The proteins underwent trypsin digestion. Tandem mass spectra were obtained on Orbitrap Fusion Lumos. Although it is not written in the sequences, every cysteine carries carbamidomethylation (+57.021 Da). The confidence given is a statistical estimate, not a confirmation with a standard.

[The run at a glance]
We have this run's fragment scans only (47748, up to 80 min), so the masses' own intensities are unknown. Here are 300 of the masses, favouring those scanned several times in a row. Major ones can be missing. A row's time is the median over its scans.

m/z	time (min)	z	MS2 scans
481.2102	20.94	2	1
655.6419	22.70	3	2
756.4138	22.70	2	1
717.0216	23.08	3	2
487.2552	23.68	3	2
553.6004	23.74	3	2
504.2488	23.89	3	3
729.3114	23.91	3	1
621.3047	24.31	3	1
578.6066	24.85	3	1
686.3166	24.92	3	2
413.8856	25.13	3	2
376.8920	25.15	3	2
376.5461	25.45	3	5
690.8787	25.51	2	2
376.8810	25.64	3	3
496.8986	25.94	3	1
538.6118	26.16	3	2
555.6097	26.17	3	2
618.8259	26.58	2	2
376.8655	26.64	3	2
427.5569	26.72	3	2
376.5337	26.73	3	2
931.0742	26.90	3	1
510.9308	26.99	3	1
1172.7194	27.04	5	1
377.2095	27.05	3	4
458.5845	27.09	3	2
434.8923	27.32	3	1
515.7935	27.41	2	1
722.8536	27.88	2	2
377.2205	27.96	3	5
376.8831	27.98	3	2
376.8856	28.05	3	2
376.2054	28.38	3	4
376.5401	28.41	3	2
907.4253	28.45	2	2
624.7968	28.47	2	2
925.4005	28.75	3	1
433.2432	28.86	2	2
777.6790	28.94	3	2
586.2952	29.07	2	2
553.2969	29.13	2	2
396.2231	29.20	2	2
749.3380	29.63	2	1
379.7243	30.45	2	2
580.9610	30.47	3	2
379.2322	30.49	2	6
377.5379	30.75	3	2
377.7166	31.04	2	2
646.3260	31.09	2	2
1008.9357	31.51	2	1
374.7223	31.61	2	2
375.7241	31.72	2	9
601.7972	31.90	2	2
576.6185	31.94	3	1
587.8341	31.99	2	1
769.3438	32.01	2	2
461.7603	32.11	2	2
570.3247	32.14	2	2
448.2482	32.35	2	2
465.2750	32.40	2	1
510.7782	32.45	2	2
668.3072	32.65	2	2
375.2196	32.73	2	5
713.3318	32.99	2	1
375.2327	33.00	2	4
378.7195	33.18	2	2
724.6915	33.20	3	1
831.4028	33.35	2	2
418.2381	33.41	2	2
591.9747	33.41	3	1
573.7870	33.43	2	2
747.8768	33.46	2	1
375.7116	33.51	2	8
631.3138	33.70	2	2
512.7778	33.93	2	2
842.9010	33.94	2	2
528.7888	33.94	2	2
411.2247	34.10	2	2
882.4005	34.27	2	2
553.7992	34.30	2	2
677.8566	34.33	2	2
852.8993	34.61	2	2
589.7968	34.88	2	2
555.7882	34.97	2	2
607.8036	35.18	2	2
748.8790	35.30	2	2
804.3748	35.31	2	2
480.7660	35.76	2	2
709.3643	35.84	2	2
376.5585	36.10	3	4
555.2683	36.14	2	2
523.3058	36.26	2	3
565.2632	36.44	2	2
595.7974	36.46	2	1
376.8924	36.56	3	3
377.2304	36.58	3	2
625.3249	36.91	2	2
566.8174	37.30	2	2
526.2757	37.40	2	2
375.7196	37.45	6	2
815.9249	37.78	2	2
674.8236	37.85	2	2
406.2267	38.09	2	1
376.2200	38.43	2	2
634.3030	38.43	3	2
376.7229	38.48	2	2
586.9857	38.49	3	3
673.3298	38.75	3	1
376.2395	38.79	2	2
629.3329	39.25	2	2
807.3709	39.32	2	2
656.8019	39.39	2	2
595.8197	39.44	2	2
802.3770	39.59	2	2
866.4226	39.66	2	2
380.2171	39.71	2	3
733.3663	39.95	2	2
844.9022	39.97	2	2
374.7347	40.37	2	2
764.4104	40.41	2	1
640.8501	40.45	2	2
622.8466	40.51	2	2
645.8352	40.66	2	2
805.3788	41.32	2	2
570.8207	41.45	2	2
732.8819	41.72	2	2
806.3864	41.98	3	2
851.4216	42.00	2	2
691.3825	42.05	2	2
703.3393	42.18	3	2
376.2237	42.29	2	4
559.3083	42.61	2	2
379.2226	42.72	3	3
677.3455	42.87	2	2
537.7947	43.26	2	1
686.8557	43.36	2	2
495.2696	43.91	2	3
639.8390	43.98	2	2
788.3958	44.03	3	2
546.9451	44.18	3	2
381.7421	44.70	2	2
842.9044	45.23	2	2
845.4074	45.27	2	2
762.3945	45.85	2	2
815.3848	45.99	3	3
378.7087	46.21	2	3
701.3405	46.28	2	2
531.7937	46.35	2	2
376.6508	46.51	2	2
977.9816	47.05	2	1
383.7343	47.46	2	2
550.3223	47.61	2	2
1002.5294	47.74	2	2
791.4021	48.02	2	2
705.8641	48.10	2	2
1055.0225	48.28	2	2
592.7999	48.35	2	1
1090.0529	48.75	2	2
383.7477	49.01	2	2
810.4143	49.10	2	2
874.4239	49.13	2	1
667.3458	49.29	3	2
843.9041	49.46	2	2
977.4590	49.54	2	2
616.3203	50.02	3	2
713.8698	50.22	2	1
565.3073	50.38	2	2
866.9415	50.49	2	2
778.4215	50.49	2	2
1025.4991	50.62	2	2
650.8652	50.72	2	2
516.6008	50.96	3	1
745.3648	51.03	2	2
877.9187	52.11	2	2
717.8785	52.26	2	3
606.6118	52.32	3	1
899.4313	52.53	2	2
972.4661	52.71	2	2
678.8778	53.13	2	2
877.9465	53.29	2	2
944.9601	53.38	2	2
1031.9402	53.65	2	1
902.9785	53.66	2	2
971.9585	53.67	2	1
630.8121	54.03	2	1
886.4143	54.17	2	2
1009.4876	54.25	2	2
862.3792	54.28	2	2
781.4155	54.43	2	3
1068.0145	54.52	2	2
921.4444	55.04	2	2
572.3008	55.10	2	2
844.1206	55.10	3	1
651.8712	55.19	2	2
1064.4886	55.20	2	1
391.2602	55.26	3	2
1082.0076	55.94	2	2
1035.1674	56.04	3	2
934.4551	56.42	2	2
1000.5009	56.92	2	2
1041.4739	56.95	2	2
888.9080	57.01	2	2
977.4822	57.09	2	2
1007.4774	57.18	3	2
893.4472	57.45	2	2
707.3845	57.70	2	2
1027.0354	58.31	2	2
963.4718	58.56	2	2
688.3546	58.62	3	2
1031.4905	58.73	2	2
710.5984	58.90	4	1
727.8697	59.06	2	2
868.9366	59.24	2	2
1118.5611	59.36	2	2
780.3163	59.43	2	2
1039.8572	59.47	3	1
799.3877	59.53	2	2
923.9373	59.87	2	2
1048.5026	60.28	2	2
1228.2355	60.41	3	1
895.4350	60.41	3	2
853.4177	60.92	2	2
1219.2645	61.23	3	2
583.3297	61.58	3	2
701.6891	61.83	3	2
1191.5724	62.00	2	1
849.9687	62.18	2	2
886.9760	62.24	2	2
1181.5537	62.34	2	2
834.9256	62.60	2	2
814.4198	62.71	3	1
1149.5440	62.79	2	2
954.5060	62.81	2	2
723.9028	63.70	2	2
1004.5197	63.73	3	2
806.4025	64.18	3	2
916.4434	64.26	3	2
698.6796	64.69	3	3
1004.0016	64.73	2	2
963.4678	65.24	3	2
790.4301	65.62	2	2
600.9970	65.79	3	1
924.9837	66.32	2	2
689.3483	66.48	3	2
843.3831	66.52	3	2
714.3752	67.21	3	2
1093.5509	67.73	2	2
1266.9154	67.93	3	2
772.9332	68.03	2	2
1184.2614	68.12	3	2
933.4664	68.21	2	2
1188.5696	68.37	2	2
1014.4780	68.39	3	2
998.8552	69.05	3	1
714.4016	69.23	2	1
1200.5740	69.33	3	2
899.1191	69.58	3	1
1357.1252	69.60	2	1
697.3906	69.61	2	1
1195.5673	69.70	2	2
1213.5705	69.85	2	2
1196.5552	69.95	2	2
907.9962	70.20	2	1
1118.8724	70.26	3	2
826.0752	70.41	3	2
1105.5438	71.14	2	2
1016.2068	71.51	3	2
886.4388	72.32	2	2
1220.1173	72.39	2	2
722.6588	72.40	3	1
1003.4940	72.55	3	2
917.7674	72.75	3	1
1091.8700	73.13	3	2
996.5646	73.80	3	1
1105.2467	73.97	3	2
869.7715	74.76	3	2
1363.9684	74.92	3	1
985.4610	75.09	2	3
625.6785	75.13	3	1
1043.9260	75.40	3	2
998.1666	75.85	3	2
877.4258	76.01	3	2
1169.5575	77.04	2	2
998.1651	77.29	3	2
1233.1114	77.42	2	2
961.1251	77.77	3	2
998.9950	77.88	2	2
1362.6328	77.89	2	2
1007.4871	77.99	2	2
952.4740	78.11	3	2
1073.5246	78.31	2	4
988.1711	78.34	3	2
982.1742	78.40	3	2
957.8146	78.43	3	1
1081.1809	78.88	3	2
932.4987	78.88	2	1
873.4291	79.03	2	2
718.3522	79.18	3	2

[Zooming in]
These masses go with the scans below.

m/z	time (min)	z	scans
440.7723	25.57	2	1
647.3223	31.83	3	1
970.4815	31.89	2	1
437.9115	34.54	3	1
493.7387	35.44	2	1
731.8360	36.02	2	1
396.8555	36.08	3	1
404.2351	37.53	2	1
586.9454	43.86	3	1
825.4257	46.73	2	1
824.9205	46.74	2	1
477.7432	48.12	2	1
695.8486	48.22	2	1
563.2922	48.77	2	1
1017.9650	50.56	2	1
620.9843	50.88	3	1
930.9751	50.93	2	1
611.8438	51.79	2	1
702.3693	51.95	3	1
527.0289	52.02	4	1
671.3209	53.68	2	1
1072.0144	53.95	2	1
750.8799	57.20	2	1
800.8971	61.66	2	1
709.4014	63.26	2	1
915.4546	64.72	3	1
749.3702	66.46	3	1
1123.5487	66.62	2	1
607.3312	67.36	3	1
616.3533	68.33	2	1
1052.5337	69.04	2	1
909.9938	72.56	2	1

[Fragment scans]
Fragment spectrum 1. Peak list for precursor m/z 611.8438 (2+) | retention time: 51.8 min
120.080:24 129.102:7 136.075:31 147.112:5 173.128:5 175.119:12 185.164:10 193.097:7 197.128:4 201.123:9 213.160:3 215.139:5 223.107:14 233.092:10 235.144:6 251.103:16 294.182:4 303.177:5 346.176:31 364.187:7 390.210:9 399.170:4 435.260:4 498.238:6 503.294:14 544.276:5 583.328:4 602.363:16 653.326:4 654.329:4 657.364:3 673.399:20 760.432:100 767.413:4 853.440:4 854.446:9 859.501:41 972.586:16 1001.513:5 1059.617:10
Candidate sequences:
1) YSLVSAVLSGAR, probability 0.99
Peak assignments: y1 175.119, y3 303.177, y4 390.210, y5 503.294, y6 602.363, y7 673.399, y8 760.432, y9 859.501, y10 972.586, y11 1059.617, b2 251.103, b3 364.187, b2-18 233.092, b3-18 346.176, a2 223.107, int(SL-28) 173.128, int(LV-28) 185.164, int(SL) 201.123, int(LV) 213.160, imm(Y) 136.075

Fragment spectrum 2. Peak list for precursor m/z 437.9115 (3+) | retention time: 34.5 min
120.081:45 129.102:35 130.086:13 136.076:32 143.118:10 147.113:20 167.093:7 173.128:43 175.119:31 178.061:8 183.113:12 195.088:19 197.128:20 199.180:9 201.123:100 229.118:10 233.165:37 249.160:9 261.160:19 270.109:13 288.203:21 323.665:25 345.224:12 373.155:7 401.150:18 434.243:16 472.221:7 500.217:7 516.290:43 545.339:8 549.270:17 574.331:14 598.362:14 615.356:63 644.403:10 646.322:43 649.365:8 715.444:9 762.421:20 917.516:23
Candidate sequences:
1) SIGHPFVTQLGR, probability 0.90
Peak assignments: y1 175.119, y3 345.224, y5 574.331, y8 917.516, b2 201.123, b2-18 183.113, a2 173.128, imm(F) 120.081

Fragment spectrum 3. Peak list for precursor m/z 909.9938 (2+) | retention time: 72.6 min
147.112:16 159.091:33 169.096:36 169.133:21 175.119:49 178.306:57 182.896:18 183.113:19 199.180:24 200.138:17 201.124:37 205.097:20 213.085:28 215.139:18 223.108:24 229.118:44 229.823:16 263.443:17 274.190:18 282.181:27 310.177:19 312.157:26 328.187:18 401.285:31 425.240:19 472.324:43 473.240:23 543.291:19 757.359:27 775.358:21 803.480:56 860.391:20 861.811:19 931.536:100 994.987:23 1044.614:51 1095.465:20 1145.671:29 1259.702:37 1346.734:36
Candidate sequences:
1) [Gln->pyro-Glu]-QVVYSNTIQSMIAIIR, probability 0.99
Peak assignments: y1 175.119, y3 401.285, y4 472.324, y7 803.480, y8 931.536, y9 1044.614, y10 1145.671, y11 1259.702, y12 1346.734, b3 310.177, b4 473.240, b7 775.358, b7-18 757.359, a2 183.113, a3 282.181, int(TI) 215.139

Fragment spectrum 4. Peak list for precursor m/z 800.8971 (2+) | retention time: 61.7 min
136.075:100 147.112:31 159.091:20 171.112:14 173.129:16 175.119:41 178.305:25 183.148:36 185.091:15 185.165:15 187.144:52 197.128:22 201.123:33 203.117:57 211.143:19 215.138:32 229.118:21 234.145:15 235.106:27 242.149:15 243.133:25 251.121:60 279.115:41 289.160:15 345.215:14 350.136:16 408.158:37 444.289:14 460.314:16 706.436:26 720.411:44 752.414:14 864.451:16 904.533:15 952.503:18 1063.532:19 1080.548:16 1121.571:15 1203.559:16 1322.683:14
Candidate sequences:
1) FMEIQEAYEILSK, probability 0.90
Peak assignments: y1 147.112, y2 234.145, y4 460.314, y6 752.414, y8 952.503, y9 1080.548, y11 1322.683, b2 279.115, b3 408.158, y9-17 1063.532, a2 251.121, imm(Y) 136.075

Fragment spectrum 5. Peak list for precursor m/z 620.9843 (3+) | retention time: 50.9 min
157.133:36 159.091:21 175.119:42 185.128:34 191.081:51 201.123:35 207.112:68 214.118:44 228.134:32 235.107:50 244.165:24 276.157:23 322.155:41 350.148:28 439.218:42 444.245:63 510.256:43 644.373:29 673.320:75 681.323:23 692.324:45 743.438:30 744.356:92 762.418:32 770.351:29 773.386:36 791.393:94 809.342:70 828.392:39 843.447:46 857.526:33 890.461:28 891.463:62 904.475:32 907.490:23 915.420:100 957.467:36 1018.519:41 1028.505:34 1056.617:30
Candidate sequences:
1) KFDEATVLNVAYAYEK, probability 0.99
Peak assignments: y2 276.157, y3 439.218, y4 510.256, y5 673.320, y6 744.356, y8 957.467, b6 692.324, b7 791.393, b8 904.475, b9 1018.519, b7-18 773.386

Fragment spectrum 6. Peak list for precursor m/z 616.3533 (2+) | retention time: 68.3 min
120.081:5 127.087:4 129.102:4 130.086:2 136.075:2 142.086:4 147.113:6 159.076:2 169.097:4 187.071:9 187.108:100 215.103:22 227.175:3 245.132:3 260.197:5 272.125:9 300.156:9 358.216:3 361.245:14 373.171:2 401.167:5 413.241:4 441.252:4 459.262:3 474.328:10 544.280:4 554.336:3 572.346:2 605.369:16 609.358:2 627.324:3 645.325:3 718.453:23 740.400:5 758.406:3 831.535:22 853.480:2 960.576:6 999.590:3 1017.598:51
Candidate sequences:
1) DVGELLMITLK, probability 0.99
Peak assignments: y1 147.113, y2 260.197, y3 361.245, y4 474.328, y5 605.369, y6 718.453, y7 831.535, y8 960.576, y9 1017.598, b2 215.103, b3 272.125, b4 401.167, y1-18 129.102, y1-17 130.086, y9-18 999.590, a2 187.108, a4 373.171, int(GE-28) 159.076, int(GE) 187.071, int(LL) 227.175, int(LM) 245.132, int(GEL) 300.156, int(LLM) 358.216, int(GELL) 413.241, int(LMIT) 459.262

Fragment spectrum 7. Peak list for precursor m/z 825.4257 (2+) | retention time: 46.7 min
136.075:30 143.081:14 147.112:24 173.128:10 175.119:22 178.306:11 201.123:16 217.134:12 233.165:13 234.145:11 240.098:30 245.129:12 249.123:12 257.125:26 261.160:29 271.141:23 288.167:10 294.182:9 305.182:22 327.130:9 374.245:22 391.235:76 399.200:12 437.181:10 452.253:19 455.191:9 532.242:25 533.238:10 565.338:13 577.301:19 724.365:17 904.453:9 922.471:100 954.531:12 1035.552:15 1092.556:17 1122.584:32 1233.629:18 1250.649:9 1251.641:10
Candidate sequences:
1) AAQQQSIPTFGEPFK at M+1, probability 0.99
Peak assignments: y1 147.112, y2 294.182, y3 391.235, y5 577.301, y6 724.365, y8 922.471, y9 1035.552, y10 1122.584, y11 1250.649, b2 143.081, b3 271.141, b4 399.200, y8-18 904.453, y11-17 1233.629, int(SI-28) 173.128, int(SI) 201.123, int(PF-28) 217.134, int(PF) 245.129, int(TF) 249.123, int(QQ) 257.125, int(PTFGE) 532.242

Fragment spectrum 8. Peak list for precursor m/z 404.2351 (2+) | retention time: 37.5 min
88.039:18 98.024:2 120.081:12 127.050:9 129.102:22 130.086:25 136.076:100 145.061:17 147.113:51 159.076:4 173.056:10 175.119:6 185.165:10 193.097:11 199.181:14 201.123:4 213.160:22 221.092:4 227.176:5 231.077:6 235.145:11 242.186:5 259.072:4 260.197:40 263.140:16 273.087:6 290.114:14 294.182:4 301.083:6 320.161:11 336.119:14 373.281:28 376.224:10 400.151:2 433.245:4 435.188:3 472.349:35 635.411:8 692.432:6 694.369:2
Candidate sequences:
1) GDYVLLK, probability 0.40
2) GDYVILK, probability 0.40
I/L variants: identical fragment masses.
Peak assignments for the first candidate: y1 147.113, y2 260.197, y3 373.281, y4 472.349, y5 635.411, b2 173.056, b3 336.119, b4 435.188, y1-18 129.102, y1-17 130.086, y2-18 242.186, a2 145.061, int(VL-28) 185.165, int(LL-28) 199.181, int(VL) 213.160, int(LL) 227.176, int(YV-28) 235.145, int(YV) 263.140, int(YVL) 376.224, imm(D) 88.039, imm(Y) 136.076

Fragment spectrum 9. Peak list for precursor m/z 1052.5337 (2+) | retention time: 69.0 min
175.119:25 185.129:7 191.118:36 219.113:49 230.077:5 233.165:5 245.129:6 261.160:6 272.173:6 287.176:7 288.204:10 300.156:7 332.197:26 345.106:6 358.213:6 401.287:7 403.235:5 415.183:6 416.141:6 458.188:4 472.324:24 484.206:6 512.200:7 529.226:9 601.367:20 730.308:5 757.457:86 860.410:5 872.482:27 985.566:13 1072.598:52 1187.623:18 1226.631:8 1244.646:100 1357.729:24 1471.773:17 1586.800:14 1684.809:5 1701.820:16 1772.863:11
Candidate sequences:
1) AFLADDNLGDSLDGVEALIR, probability 0.99
Peak assignments: y1 175.119, y2 288.204, y3 401.287, y4 472.324, y5 601.367, y7 757.457, y8 872.482, y9 985.566, y10 1072.598, y11 1187.623, y12 1244.646, y13 1357.729, y14 1471.773, y15 1586.800, y16 1701.820, y17 1772.863, b2 219.113, b3 332.197, b4 403.235, b8 860.410, y12-18 1226.631, y16-17 1684.809, b7-17 730.308, a2 191.118, int(LA) 185.129, int(DN) 230.077, int(FL-28) 233.165, int(FL) 261.160, int(LAD) 300.156, int(DDN) 345.106, int(LADD) 415.183, int(ADDN) 416.141, int(DDNL) 458.188

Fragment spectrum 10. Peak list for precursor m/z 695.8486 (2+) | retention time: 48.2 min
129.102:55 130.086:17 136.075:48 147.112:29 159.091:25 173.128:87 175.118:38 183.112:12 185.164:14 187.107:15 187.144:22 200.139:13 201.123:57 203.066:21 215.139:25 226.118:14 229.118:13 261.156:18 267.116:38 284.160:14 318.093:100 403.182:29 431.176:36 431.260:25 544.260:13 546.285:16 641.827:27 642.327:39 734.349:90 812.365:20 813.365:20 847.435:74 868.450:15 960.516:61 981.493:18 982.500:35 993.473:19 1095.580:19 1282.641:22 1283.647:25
Candidate sequences:
1) SDN[Deamidated]ILLGMDGQVK, probability 0.99
Peak assignments: y1 147.112, y4 431.260, y5 546.285, y7 734.349, y8 847.435, y9 960.516, b2 203.066, b3 318.093, b4 431.176, b5 544.260, y1-18 129.102, y1-17 130.086, a4 403.182

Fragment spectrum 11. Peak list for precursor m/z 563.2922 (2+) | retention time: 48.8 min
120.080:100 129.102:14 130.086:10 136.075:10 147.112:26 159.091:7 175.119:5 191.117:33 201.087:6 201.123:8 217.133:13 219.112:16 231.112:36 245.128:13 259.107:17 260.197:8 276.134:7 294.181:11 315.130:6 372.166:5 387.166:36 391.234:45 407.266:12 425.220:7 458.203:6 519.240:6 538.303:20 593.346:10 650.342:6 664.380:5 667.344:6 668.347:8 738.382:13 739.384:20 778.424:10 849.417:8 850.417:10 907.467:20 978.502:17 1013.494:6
Candidate sequences:
1) FAENAWFIK, probability 0.99
Peak assignments: y1 147.112, y2 260.197, y3 407.266, y4 593.346, y5 664.380, y6 778.424, y7 907.467, y8 978.502, b2 219.112, y1-18 129.102, y1-17 130.086, a2 191.117, int(AE) 201.087, int(AEN) 315.130, int(NAW) 372.166, imm(F) 120.080, imm(W) 159.091

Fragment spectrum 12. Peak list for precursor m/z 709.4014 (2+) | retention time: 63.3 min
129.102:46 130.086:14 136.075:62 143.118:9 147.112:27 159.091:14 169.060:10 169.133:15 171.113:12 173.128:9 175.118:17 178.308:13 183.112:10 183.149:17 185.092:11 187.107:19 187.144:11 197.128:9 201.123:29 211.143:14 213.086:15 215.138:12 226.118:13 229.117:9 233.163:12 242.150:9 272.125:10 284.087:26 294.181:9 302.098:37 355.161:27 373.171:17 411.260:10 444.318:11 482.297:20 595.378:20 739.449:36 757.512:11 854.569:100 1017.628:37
Candidate sequences:
1) EGDVYPTLVALLK, probability 0.99
Peak assignments: y1 147.112, y4 444.318, y7 757.512, y8 854.569, y9 1017.628, b3 302.098, y1-18 129.102, y1-17 130.086, b2-18 169.060, b3-18 284.087, int(VA-28) 143.118, int(VA) 171.113, int(TL-28) 187.144, int(TL-18) 197.128, int(TL) 215.138, int(GDV) 272.125, int(PTLV) 411.260, int(PTLVA) 482.297, int(PTLVAL) 595.378, imm(Y) 136.075

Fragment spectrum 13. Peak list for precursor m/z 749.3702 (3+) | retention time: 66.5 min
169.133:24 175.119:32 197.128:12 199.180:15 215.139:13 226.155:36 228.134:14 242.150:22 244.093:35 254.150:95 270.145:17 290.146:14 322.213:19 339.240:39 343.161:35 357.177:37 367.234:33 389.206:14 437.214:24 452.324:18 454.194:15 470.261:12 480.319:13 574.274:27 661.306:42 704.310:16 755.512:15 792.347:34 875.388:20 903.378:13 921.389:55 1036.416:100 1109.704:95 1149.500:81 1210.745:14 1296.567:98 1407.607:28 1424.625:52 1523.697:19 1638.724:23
Candidate sequences:
1) GPILLQDVNFLDEMSHFDR, probability 0.99
Peak assignments: y1 175.119, y2 290.146, y3 437.214, y4 574.274, y5 661.306, y6 792.347, y7 921.389, y8 1036.416, y9 1149.500, y10 1296.567, y7-18 903.378, int(QDV) 343.161, int(LQD) 357.177, int(LLQD) 470.261

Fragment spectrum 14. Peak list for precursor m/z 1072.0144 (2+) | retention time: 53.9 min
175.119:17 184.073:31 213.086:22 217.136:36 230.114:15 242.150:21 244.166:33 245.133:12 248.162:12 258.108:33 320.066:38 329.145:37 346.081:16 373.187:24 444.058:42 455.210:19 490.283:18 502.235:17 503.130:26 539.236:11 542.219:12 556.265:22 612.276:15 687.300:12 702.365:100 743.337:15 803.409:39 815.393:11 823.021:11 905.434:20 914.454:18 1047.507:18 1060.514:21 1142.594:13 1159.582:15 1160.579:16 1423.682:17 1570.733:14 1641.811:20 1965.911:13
Candidate sequences:
1) MIQEAFTYVEQTPDLETK, probability 0.99
Peak assignments: y2 248.162, y4 490.283, y6 702.365, y7 803.409, y9 1060.514, y10 1159.582, y12 1423.682, y13 1570.733, y14 1641.811, b2 245.133, b3 373.187, b4 502.235, y8-17 914.454, a2 217.136, int(PD) 213.086, int(QT) 230.114, int(IQ) 242.150, int(QE) 258.108, int(QEA) 329.145, int(PDLE) 455.210, y10 isotope 1160.579

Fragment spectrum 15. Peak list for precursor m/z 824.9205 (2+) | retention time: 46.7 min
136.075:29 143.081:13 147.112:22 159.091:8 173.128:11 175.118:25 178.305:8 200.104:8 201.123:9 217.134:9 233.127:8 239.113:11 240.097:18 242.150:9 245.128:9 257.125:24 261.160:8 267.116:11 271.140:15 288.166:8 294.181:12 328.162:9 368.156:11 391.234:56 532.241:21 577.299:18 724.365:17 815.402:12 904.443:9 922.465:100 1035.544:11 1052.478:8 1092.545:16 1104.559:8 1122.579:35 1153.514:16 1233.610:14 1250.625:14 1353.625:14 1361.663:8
Candidate sequences:
1) AAQQQSIPTFGEPFK, probability 0.99
Peak assignments: y1 147.112, y2 294.181, y3 391.234, y5 577.299, y6 724.365, y8 922.465, y9 1035.544, y10 1122.579, b2 143.081, b3 271.140, y11-17 1233.610, y12-17 1361.663, int(SI-28) 173.128, int(AQ) 200.104, int(SI) 201.123, int(PF-28) 217.134, int(PF) 245.128, int(QQ) 257.125, int(AQQ) 328.162, int(PTFGE) 532.241

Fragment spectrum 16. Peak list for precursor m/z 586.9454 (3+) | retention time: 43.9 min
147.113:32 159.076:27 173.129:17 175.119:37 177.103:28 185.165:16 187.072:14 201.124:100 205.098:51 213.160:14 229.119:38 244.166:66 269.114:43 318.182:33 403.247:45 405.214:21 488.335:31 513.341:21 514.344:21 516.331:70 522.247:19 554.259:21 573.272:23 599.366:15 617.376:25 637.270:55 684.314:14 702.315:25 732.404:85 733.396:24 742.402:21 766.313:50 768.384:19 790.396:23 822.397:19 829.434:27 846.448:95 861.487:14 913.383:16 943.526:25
Candidate sequences:
1) RVFITDNFEDMM[Oxidation]PK, probability 0.70
2) RVFITDNFEDM[Oxidation]MPK, probability 0.30
Same sequence; the site is what is uncertain.
Peak assignments for the first candidate: y1 147.113, y2 244.166, y4 522.247, y5 637.270, y6 766.313, y7 913.383, b3 403.247, b4 516.331, b5 617.376, b6 732.404, b7 846.448, y5-64 573.272, y6-64 702.315, b5-18 599.366, a4 488.335

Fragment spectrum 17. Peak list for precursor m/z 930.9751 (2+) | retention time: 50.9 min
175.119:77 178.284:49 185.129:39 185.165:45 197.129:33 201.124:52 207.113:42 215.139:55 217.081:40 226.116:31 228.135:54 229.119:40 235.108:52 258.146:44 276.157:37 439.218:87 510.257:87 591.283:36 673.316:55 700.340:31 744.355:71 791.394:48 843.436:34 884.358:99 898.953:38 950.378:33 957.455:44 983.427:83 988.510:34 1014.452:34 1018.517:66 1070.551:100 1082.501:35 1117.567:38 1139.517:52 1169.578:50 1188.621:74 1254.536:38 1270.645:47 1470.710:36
The same neutral mass as scan 5, in a different charge state and at about the same time. Recurring here: scan 5's b7, b9, y2, y3, y4, y5, y6 and y8.
Candidate sequences:
1) KFDEATVLNVAYAYEK, probability 0.99
Peak assignments: y2 276.157, y3 439.218, y4 510.257, y5 673.316, y6 744.355, y7 843.436, y8 957.455, y9 1070.551, y11 1270.645, b5 591.283, b7 791.394, b9 1018.517, b10 1117.567, b11 1188.621, y2-18 258.146, int(TV) 201.124, int(AY-28) 207.113, int(LN) 228.135, int(AY) 235.108

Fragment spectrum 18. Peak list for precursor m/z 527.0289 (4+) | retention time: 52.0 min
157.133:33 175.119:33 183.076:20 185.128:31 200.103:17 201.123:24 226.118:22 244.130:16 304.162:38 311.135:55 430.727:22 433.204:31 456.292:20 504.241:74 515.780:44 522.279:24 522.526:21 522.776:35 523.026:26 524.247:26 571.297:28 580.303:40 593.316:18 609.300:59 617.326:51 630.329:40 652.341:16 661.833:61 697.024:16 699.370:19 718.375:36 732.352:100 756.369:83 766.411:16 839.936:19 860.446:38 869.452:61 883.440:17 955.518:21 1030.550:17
Candidate sequences:
1) QN[Deamidated]QIDKLYAGLKDLAEER, probability 0.65
2) QNQ[Deamidated]IDKLYAGLKDLAEER, probability 0.15
3) Q[Deamidated]NQIDKLYAGLKDLAEER, probability 0.10
Peak assignments for the first candidate: y1 175.119, y2 304.162, y3 433.204, y4 504.241, y5 617.326, y6 732.352, y7 860.446, y7^2+ 430.727, y9 1030.550, y9^2+ 515.780, y8-18 955.518, precursor-18^4+ 522.526, precursor-17^4+ 522.776, precursor-17^4+ isotope 523.026

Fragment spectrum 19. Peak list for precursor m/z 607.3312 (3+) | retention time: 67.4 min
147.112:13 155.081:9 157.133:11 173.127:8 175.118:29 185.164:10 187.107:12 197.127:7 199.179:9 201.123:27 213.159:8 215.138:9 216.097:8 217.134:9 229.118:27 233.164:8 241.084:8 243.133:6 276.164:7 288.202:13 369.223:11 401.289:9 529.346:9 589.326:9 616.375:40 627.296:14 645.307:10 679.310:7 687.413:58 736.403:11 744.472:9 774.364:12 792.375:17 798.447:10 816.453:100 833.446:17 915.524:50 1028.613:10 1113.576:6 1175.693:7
Candidate sequences:
1) VEESSIFLVEASQILR, probability 0.99
Peak assignments: y1 175.118, y2 288.202, y3 401.289, y4 529.346, y5 616.375, y6 687.413, y7 816.453, y8 915.524, y9 1028.613, b2 229.118, b6 645.307, b7 792.375, y7-18 798.447, b6-18 627.296, b7-18 774.364, a2 201.123, int(LV-28) 185.164, int(LV) 213.159, int(SQ) 216.097

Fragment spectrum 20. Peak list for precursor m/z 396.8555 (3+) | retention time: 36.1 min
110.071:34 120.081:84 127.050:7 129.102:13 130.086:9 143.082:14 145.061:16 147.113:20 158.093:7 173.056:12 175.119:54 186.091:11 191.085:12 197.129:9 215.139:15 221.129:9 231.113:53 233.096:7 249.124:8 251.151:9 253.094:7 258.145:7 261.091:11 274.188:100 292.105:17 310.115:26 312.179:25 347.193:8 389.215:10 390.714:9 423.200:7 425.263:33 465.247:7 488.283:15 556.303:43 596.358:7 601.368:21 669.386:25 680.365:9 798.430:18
Candidate sequences:
1) DGSMEIMLHR, probability 0.99
Peak assignments: y1 175.119, y2 312.179, y3 425.263, y4 556.303, y5 669.386, y6 798.430, b2 173.056, y1-17 158.093, y6-18^2+ 390.714, a2 145.061, imm(H) 110.071

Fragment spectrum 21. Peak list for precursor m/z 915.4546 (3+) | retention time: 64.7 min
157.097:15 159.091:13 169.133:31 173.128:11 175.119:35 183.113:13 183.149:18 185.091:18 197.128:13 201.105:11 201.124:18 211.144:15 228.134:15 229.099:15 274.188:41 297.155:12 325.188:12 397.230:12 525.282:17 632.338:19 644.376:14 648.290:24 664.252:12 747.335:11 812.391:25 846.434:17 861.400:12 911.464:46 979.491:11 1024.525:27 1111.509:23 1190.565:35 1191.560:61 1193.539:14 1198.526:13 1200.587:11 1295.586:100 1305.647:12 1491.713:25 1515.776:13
Candidate sequences:
1) PLWQTGNVIPM[Oxidation]PVPSSYNDITQDR, probability 0.90
Peak assignments: y1 175.119, y5 632.338, y7 861.400, y9 1111.509, y10 1198.526, y11 1295.586, y11^2+ 648.290, y13 1491.713, b2 211.144, b3 397.230, b4 525.282, a2 183.149, imm(W) 159.091

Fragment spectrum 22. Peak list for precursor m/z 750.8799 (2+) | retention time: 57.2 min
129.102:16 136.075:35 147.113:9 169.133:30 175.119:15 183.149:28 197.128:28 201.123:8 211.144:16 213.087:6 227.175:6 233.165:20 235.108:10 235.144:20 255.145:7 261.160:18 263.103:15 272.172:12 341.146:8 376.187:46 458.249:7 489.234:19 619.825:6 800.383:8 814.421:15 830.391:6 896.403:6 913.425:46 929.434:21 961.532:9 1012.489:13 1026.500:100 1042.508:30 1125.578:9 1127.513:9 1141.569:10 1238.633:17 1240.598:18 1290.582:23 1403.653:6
Candidate sequences:
1) LFDVPDQVEWPR, probability 0.99
Peak assignments: y1 175.119, y2 272.172, y3 458.249, y6 814.421, y8 1026.500, y9 1125.578, y10 1240.598, b2 261.160, b3 376.187, y2-17 255.145, a2 233.165, int(PDQ) 341.146

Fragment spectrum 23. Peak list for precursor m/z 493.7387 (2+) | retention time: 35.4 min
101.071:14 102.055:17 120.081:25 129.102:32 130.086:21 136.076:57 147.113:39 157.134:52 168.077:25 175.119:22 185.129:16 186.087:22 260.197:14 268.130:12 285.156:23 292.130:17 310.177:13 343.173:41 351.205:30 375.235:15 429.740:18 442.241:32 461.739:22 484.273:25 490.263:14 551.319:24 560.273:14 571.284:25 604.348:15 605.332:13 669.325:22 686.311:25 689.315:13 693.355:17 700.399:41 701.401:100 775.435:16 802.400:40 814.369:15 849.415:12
Candidate sequences:
1) M[Oxidation]GLEM[Oxidation]FVK, probability 0.90
Peak assignments: y1 147.113, y5 669.325, y1-18 129.102, y1-17 130.086, y5-64 605.332, y7-64 775.435, precursor-64^2+ 461.739, imm(E) 102.055, imm(F) 120.081

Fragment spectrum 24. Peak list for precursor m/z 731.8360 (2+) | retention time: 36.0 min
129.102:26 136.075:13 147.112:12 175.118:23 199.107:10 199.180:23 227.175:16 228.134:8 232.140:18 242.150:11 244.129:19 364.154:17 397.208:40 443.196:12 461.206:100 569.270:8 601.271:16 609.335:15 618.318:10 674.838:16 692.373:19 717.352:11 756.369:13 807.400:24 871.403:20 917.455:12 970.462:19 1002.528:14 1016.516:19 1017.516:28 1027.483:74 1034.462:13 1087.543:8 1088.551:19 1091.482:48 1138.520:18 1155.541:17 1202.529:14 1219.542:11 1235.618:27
Candidate sequences:
1) SGVQGYDM[Oxidation]STFVR, probability 0.99
Peak assignments: y1 175.118, y5 609.335, y6 756.369, y7 871.403, y8 1034.462, y9 1091.482, y10 1219.542, b3 244.129, y6-64 692.373, y7-64 807.400, y8-64 970.462, y9-64 1027.483, y10-64 1155.541, y10-18^2+ 601.271, imm(Y) 136.075

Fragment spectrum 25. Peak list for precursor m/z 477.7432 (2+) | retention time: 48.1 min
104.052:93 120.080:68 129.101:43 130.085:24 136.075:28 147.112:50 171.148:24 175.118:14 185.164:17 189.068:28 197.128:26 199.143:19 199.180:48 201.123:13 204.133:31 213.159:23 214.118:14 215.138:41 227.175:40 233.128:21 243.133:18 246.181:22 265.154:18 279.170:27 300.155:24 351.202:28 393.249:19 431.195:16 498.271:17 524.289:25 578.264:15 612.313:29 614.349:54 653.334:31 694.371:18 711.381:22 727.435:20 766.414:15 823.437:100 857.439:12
Candidate sequences:
1) MGLEMFVK, probability 0.99
Peak assignments: y1 147.112, y2 246.181, y3 393.249, y4 524.289, y5 653.334, y6 766.414, y7 823.437, b2 189.068, b4 431.195, y1-18 129.101, y1-17 130.085, int(LE-28) 215.138, int(LE) 243.133, int(GLE) 300.155, imm(M) 104.052, imm(F) 120.080

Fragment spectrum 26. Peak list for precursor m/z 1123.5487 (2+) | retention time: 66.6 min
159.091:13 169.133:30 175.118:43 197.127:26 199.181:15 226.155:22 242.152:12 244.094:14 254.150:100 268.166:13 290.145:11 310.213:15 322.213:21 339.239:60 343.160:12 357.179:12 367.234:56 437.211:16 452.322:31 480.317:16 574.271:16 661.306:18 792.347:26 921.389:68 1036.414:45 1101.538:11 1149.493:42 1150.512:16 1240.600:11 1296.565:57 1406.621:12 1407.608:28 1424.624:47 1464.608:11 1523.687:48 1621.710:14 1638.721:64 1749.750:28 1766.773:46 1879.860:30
Same neutral mass as scan 13, at another charge and at about the same time. The peaks in common include scan 13's y3, y4, y5, y6, y7, y8, y9 and y10.
Candidate sequences:
1) GPILLQDVNFLDEMSHFDR, probability 0.99
Peak assignments: y1 175.118, y2 290.145, y3 437.211, y4 574.271, y5 661.306, y6 792.347, y7 921.389, y8 1036.414, y9 1149.493, y10 1296.565, b3 268.166, int(QDV) 343.160, int(LQD) 357.179

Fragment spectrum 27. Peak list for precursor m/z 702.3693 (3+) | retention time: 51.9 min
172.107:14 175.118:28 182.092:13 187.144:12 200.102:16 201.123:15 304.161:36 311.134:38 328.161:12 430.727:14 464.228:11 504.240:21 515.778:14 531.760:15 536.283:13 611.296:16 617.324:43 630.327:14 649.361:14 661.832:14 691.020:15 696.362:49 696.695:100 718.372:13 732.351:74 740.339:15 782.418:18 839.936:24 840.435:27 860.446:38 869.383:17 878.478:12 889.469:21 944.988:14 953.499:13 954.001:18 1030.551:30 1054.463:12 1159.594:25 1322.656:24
Candidate sequences:
1) QN[Deamidated]QIDKLYAGLKDLAEER, probability 0.70
2) QNQ[Deamidated]IDKLYAGLKDLAEER, probability 0.10
Peak assignments for the first candidate: y1 175.118, y2 304.161, y4 504.240, y5 617.324, y6 732.351, y7 860.446, y7^2+ 430.727, y9 1030.551, y9^2+ 515.778, precursor-18^3+ 696.362, precursor-17^3+ 696.695

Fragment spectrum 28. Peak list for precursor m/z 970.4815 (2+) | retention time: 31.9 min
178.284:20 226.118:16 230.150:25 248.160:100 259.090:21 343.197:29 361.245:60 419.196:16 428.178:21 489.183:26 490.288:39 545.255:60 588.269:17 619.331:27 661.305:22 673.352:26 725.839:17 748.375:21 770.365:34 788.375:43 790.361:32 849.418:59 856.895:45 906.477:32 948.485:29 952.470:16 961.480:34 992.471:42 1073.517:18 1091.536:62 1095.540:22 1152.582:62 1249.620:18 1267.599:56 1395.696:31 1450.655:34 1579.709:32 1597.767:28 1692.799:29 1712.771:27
Candidate sequences:
1) KVDSDKDGFVTEEELTK, probability 0.99
Peak assignments: y2 248.160, y3 361.245, y4 490.288, y5 619.331, y6 748.375, y7 849.418, y8 948.485, y9 1095.540, y10 1152.582, y11 1267.599, y12 1395.696, y14 1597.767, y15 1712.771, y15^2+ 856.895, b3 343.197, b5 545.255, b6 673.352, b7 788.375, b9 992.471, b10 1091.536, b13 1450.655, b13^2+ 725.839, b14 1579.709, b14^2+ 790.361, b15 1692.799, y2-18 230.150, b7-18 770.365, b10-18 1073.517, precursor-18^2+ 961.480, int(EE) 259.090, int(TEEE) 489.183

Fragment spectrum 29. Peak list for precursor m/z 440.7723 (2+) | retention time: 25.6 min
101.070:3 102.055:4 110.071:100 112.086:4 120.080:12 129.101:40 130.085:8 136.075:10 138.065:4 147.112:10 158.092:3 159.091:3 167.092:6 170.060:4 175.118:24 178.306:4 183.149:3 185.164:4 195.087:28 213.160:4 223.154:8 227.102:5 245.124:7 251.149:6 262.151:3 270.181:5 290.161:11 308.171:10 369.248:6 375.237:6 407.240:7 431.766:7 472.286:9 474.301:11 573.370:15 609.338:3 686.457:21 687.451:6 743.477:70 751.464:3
Candidate sequences:
1) HGLVVISR, probability 0.99
Peak assignments: y1 175.118, y2 262.151, y3 375.237, y4 474.301, y5 573.370, y6 686.457, y7 743.477, b2 195.087, b3 308.171, b4 407.240, y1-17 158.092, y2-17 245.124, b3-18 290.161, a2 167.092, precursor-18^2+ 431.766, int(LV-28) 185.164, int(LV) 213.160, int(GLV) 270.181, int(GLVV) 369.248, imm(H) 110.071, imm(R-17) 112.086

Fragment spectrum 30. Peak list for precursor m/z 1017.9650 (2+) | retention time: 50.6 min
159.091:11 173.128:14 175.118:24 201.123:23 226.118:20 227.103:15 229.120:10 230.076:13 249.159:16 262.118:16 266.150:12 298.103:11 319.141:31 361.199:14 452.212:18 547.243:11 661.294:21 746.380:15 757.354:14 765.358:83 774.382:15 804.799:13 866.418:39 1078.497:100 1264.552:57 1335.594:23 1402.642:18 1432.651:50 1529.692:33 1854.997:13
Candidate sequences:
1) YIDGGPPAGEPDMSSSIWR, probability 0.90
Peak assignments: y1 175.118, y2 361.199, y7 866.418, y9 1078.497, y11 1264.552, y12 1335.594, y13 1432.651, y14 1529.692, y14^2+ 765.358, a2 249.159, int(SI-28) 173.128, int(SI) 201.123, int(PAG) 226.118, int(EP) 227.103, int(ID) 229.120, int(DGG) 230.076, int(PPA) 266.150, int(PPAGE) 452.212, imm(W) 159.091

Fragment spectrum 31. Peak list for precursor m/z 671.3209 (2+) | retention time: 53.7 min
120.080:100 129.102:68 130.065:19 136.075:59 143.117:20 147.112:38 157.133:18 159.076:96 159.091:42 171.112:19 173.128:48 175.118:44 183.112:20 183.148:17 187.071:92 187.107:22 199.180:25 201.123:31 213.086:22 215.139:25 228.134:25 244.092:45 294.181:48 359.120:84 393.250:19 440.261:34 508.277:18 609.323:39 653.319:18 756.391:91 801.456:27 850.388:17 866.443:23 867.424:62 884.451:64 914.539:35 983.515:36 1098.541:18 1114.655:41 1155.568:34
Candidate sequences:
1) DAGDVQFTDVFK, probability 0.99
Peak assignments: y1 147.112, y2 294.181, y3 393.250, y4 508.277, y5 609.323, y6 756.391, y7 884.451, y8 983.515, y9 1098.541, y10 1155.568, b2 187.071, b3 244.092, b4 359.120, y1-18 129.102, y7-18 866.443, y7-17 867.424, a2 159.076, int(VQ) 228.134, imm(F) 120.080

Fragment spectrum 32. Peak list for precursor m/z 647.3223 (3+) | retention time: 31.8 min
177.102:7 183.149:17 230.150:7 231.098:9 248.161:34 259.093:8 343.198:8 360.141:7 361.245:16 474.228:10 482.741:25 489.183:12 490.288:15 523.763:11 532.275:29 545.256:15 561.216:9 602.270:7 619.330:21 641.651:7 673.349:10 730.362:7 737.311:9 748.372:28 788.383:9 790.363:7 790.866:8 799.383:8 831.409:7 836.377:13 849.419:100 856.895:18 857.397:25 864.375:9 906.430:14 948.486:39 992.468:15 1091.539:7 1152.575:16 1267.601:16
Same neutral mass as scan 28, at another charge and at about the same time. Recurring here: scan 28's y4, y5, y6, y7, y8, y10, y11 and y15^2+.
Candidate sequences:
1) KVDSDKDGFVTEEELTK, probability 0.99
Peak assignments: y2 248.161, y3 361.245, y4 490.288, y5 619.330, y6 748.372, y7 849.419, y8 948.486, y10 1152.575, y11 1267.601, y14^2+ 799.383, y15^2+ 856.895, y16^2+ 906.430, b3 343.198, b5 545.256, b6 673.349, b7 788.383, b9 992.468, b10 1091.539, b14^2+ 790.363, y2-18 230.150, y6-18 730.362, y7-18 831.409, y14-17^2+ 790.866, precursor-17^3+ 641.651, int(TE) 231.098, int(EE) 259.093, int(TEE) 360.141, int(TEEE) 489.183, y15^2+ isotope 857.397

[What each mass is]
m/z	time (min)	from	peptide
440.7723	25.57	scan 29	HGLVVISR
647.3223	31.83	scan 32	KVDSDKDGFVTEEELTK
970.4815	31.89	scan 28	KVDSDKDGFVTEEELTK
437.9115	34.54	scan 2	SIGHPFVTQLGR
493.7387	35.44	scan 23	M[Oxidation]GLEM[Oxidation]FVK
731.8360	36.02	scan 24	SGVQGYDM[Oxidation]STFVR
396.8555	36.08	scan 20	DGSMEIMLHR
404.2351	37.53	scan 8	GDYVLLK (only a guess)
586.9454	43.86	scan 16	RVFITDNFEDMM[Oxidation]PK (site uncertain)
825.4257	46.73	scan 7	AAQQQSIPTFGEPFK at M+1
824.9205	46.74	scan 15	AAQQQSIPTFGEPFK
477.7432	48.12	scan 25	MGLEMFVK
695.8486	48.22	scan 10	SDN[Deamidated]ILLGMDGQVK
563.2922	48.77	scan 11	FAENAWFIK
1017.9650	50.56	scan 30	YIDGGPPAGEPDMSSSIWR
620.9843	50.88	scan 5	KFDEATVLNVAYAYEK
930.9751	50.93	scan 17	KFDEATVLNVAYAYEK
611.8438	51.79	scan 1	YSLVSAVLSGAR
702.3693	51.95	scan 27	QN[Deamidated]QIDKLYAGLKDLAEER (uncertain)
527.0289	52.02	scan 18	QN[Deamidated]QIDKLYAGLKDLAEER (uncertain)
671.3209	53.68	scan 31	DAGDVQFTDVFK
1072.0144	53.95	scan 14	MIQEAFTYVEQTPDLETK
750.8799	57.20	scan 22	LFDVPDQVEWPR
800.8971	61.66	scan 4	FMEIQEAYEILSK
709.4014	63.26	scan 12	EGDVYPTLVALLK
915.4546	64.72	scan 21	PLWQTGNVIPM[Oxidation]PVPSSYNDITQDR
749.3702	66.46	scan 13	GPILLQDVNFLDEMSHFDR
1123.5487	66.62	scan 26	GPILLQDVNFLDEMSHFDR
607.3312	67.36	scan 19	VEESSIFLVEASQILR
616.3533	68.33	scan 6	DVGELLMITLK
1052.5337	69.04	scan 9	AFLADDNLGDSLDGVEALIR
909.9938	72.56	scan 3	[Gln->pyro-Glu]-QVVYSNTIQSMIAIIR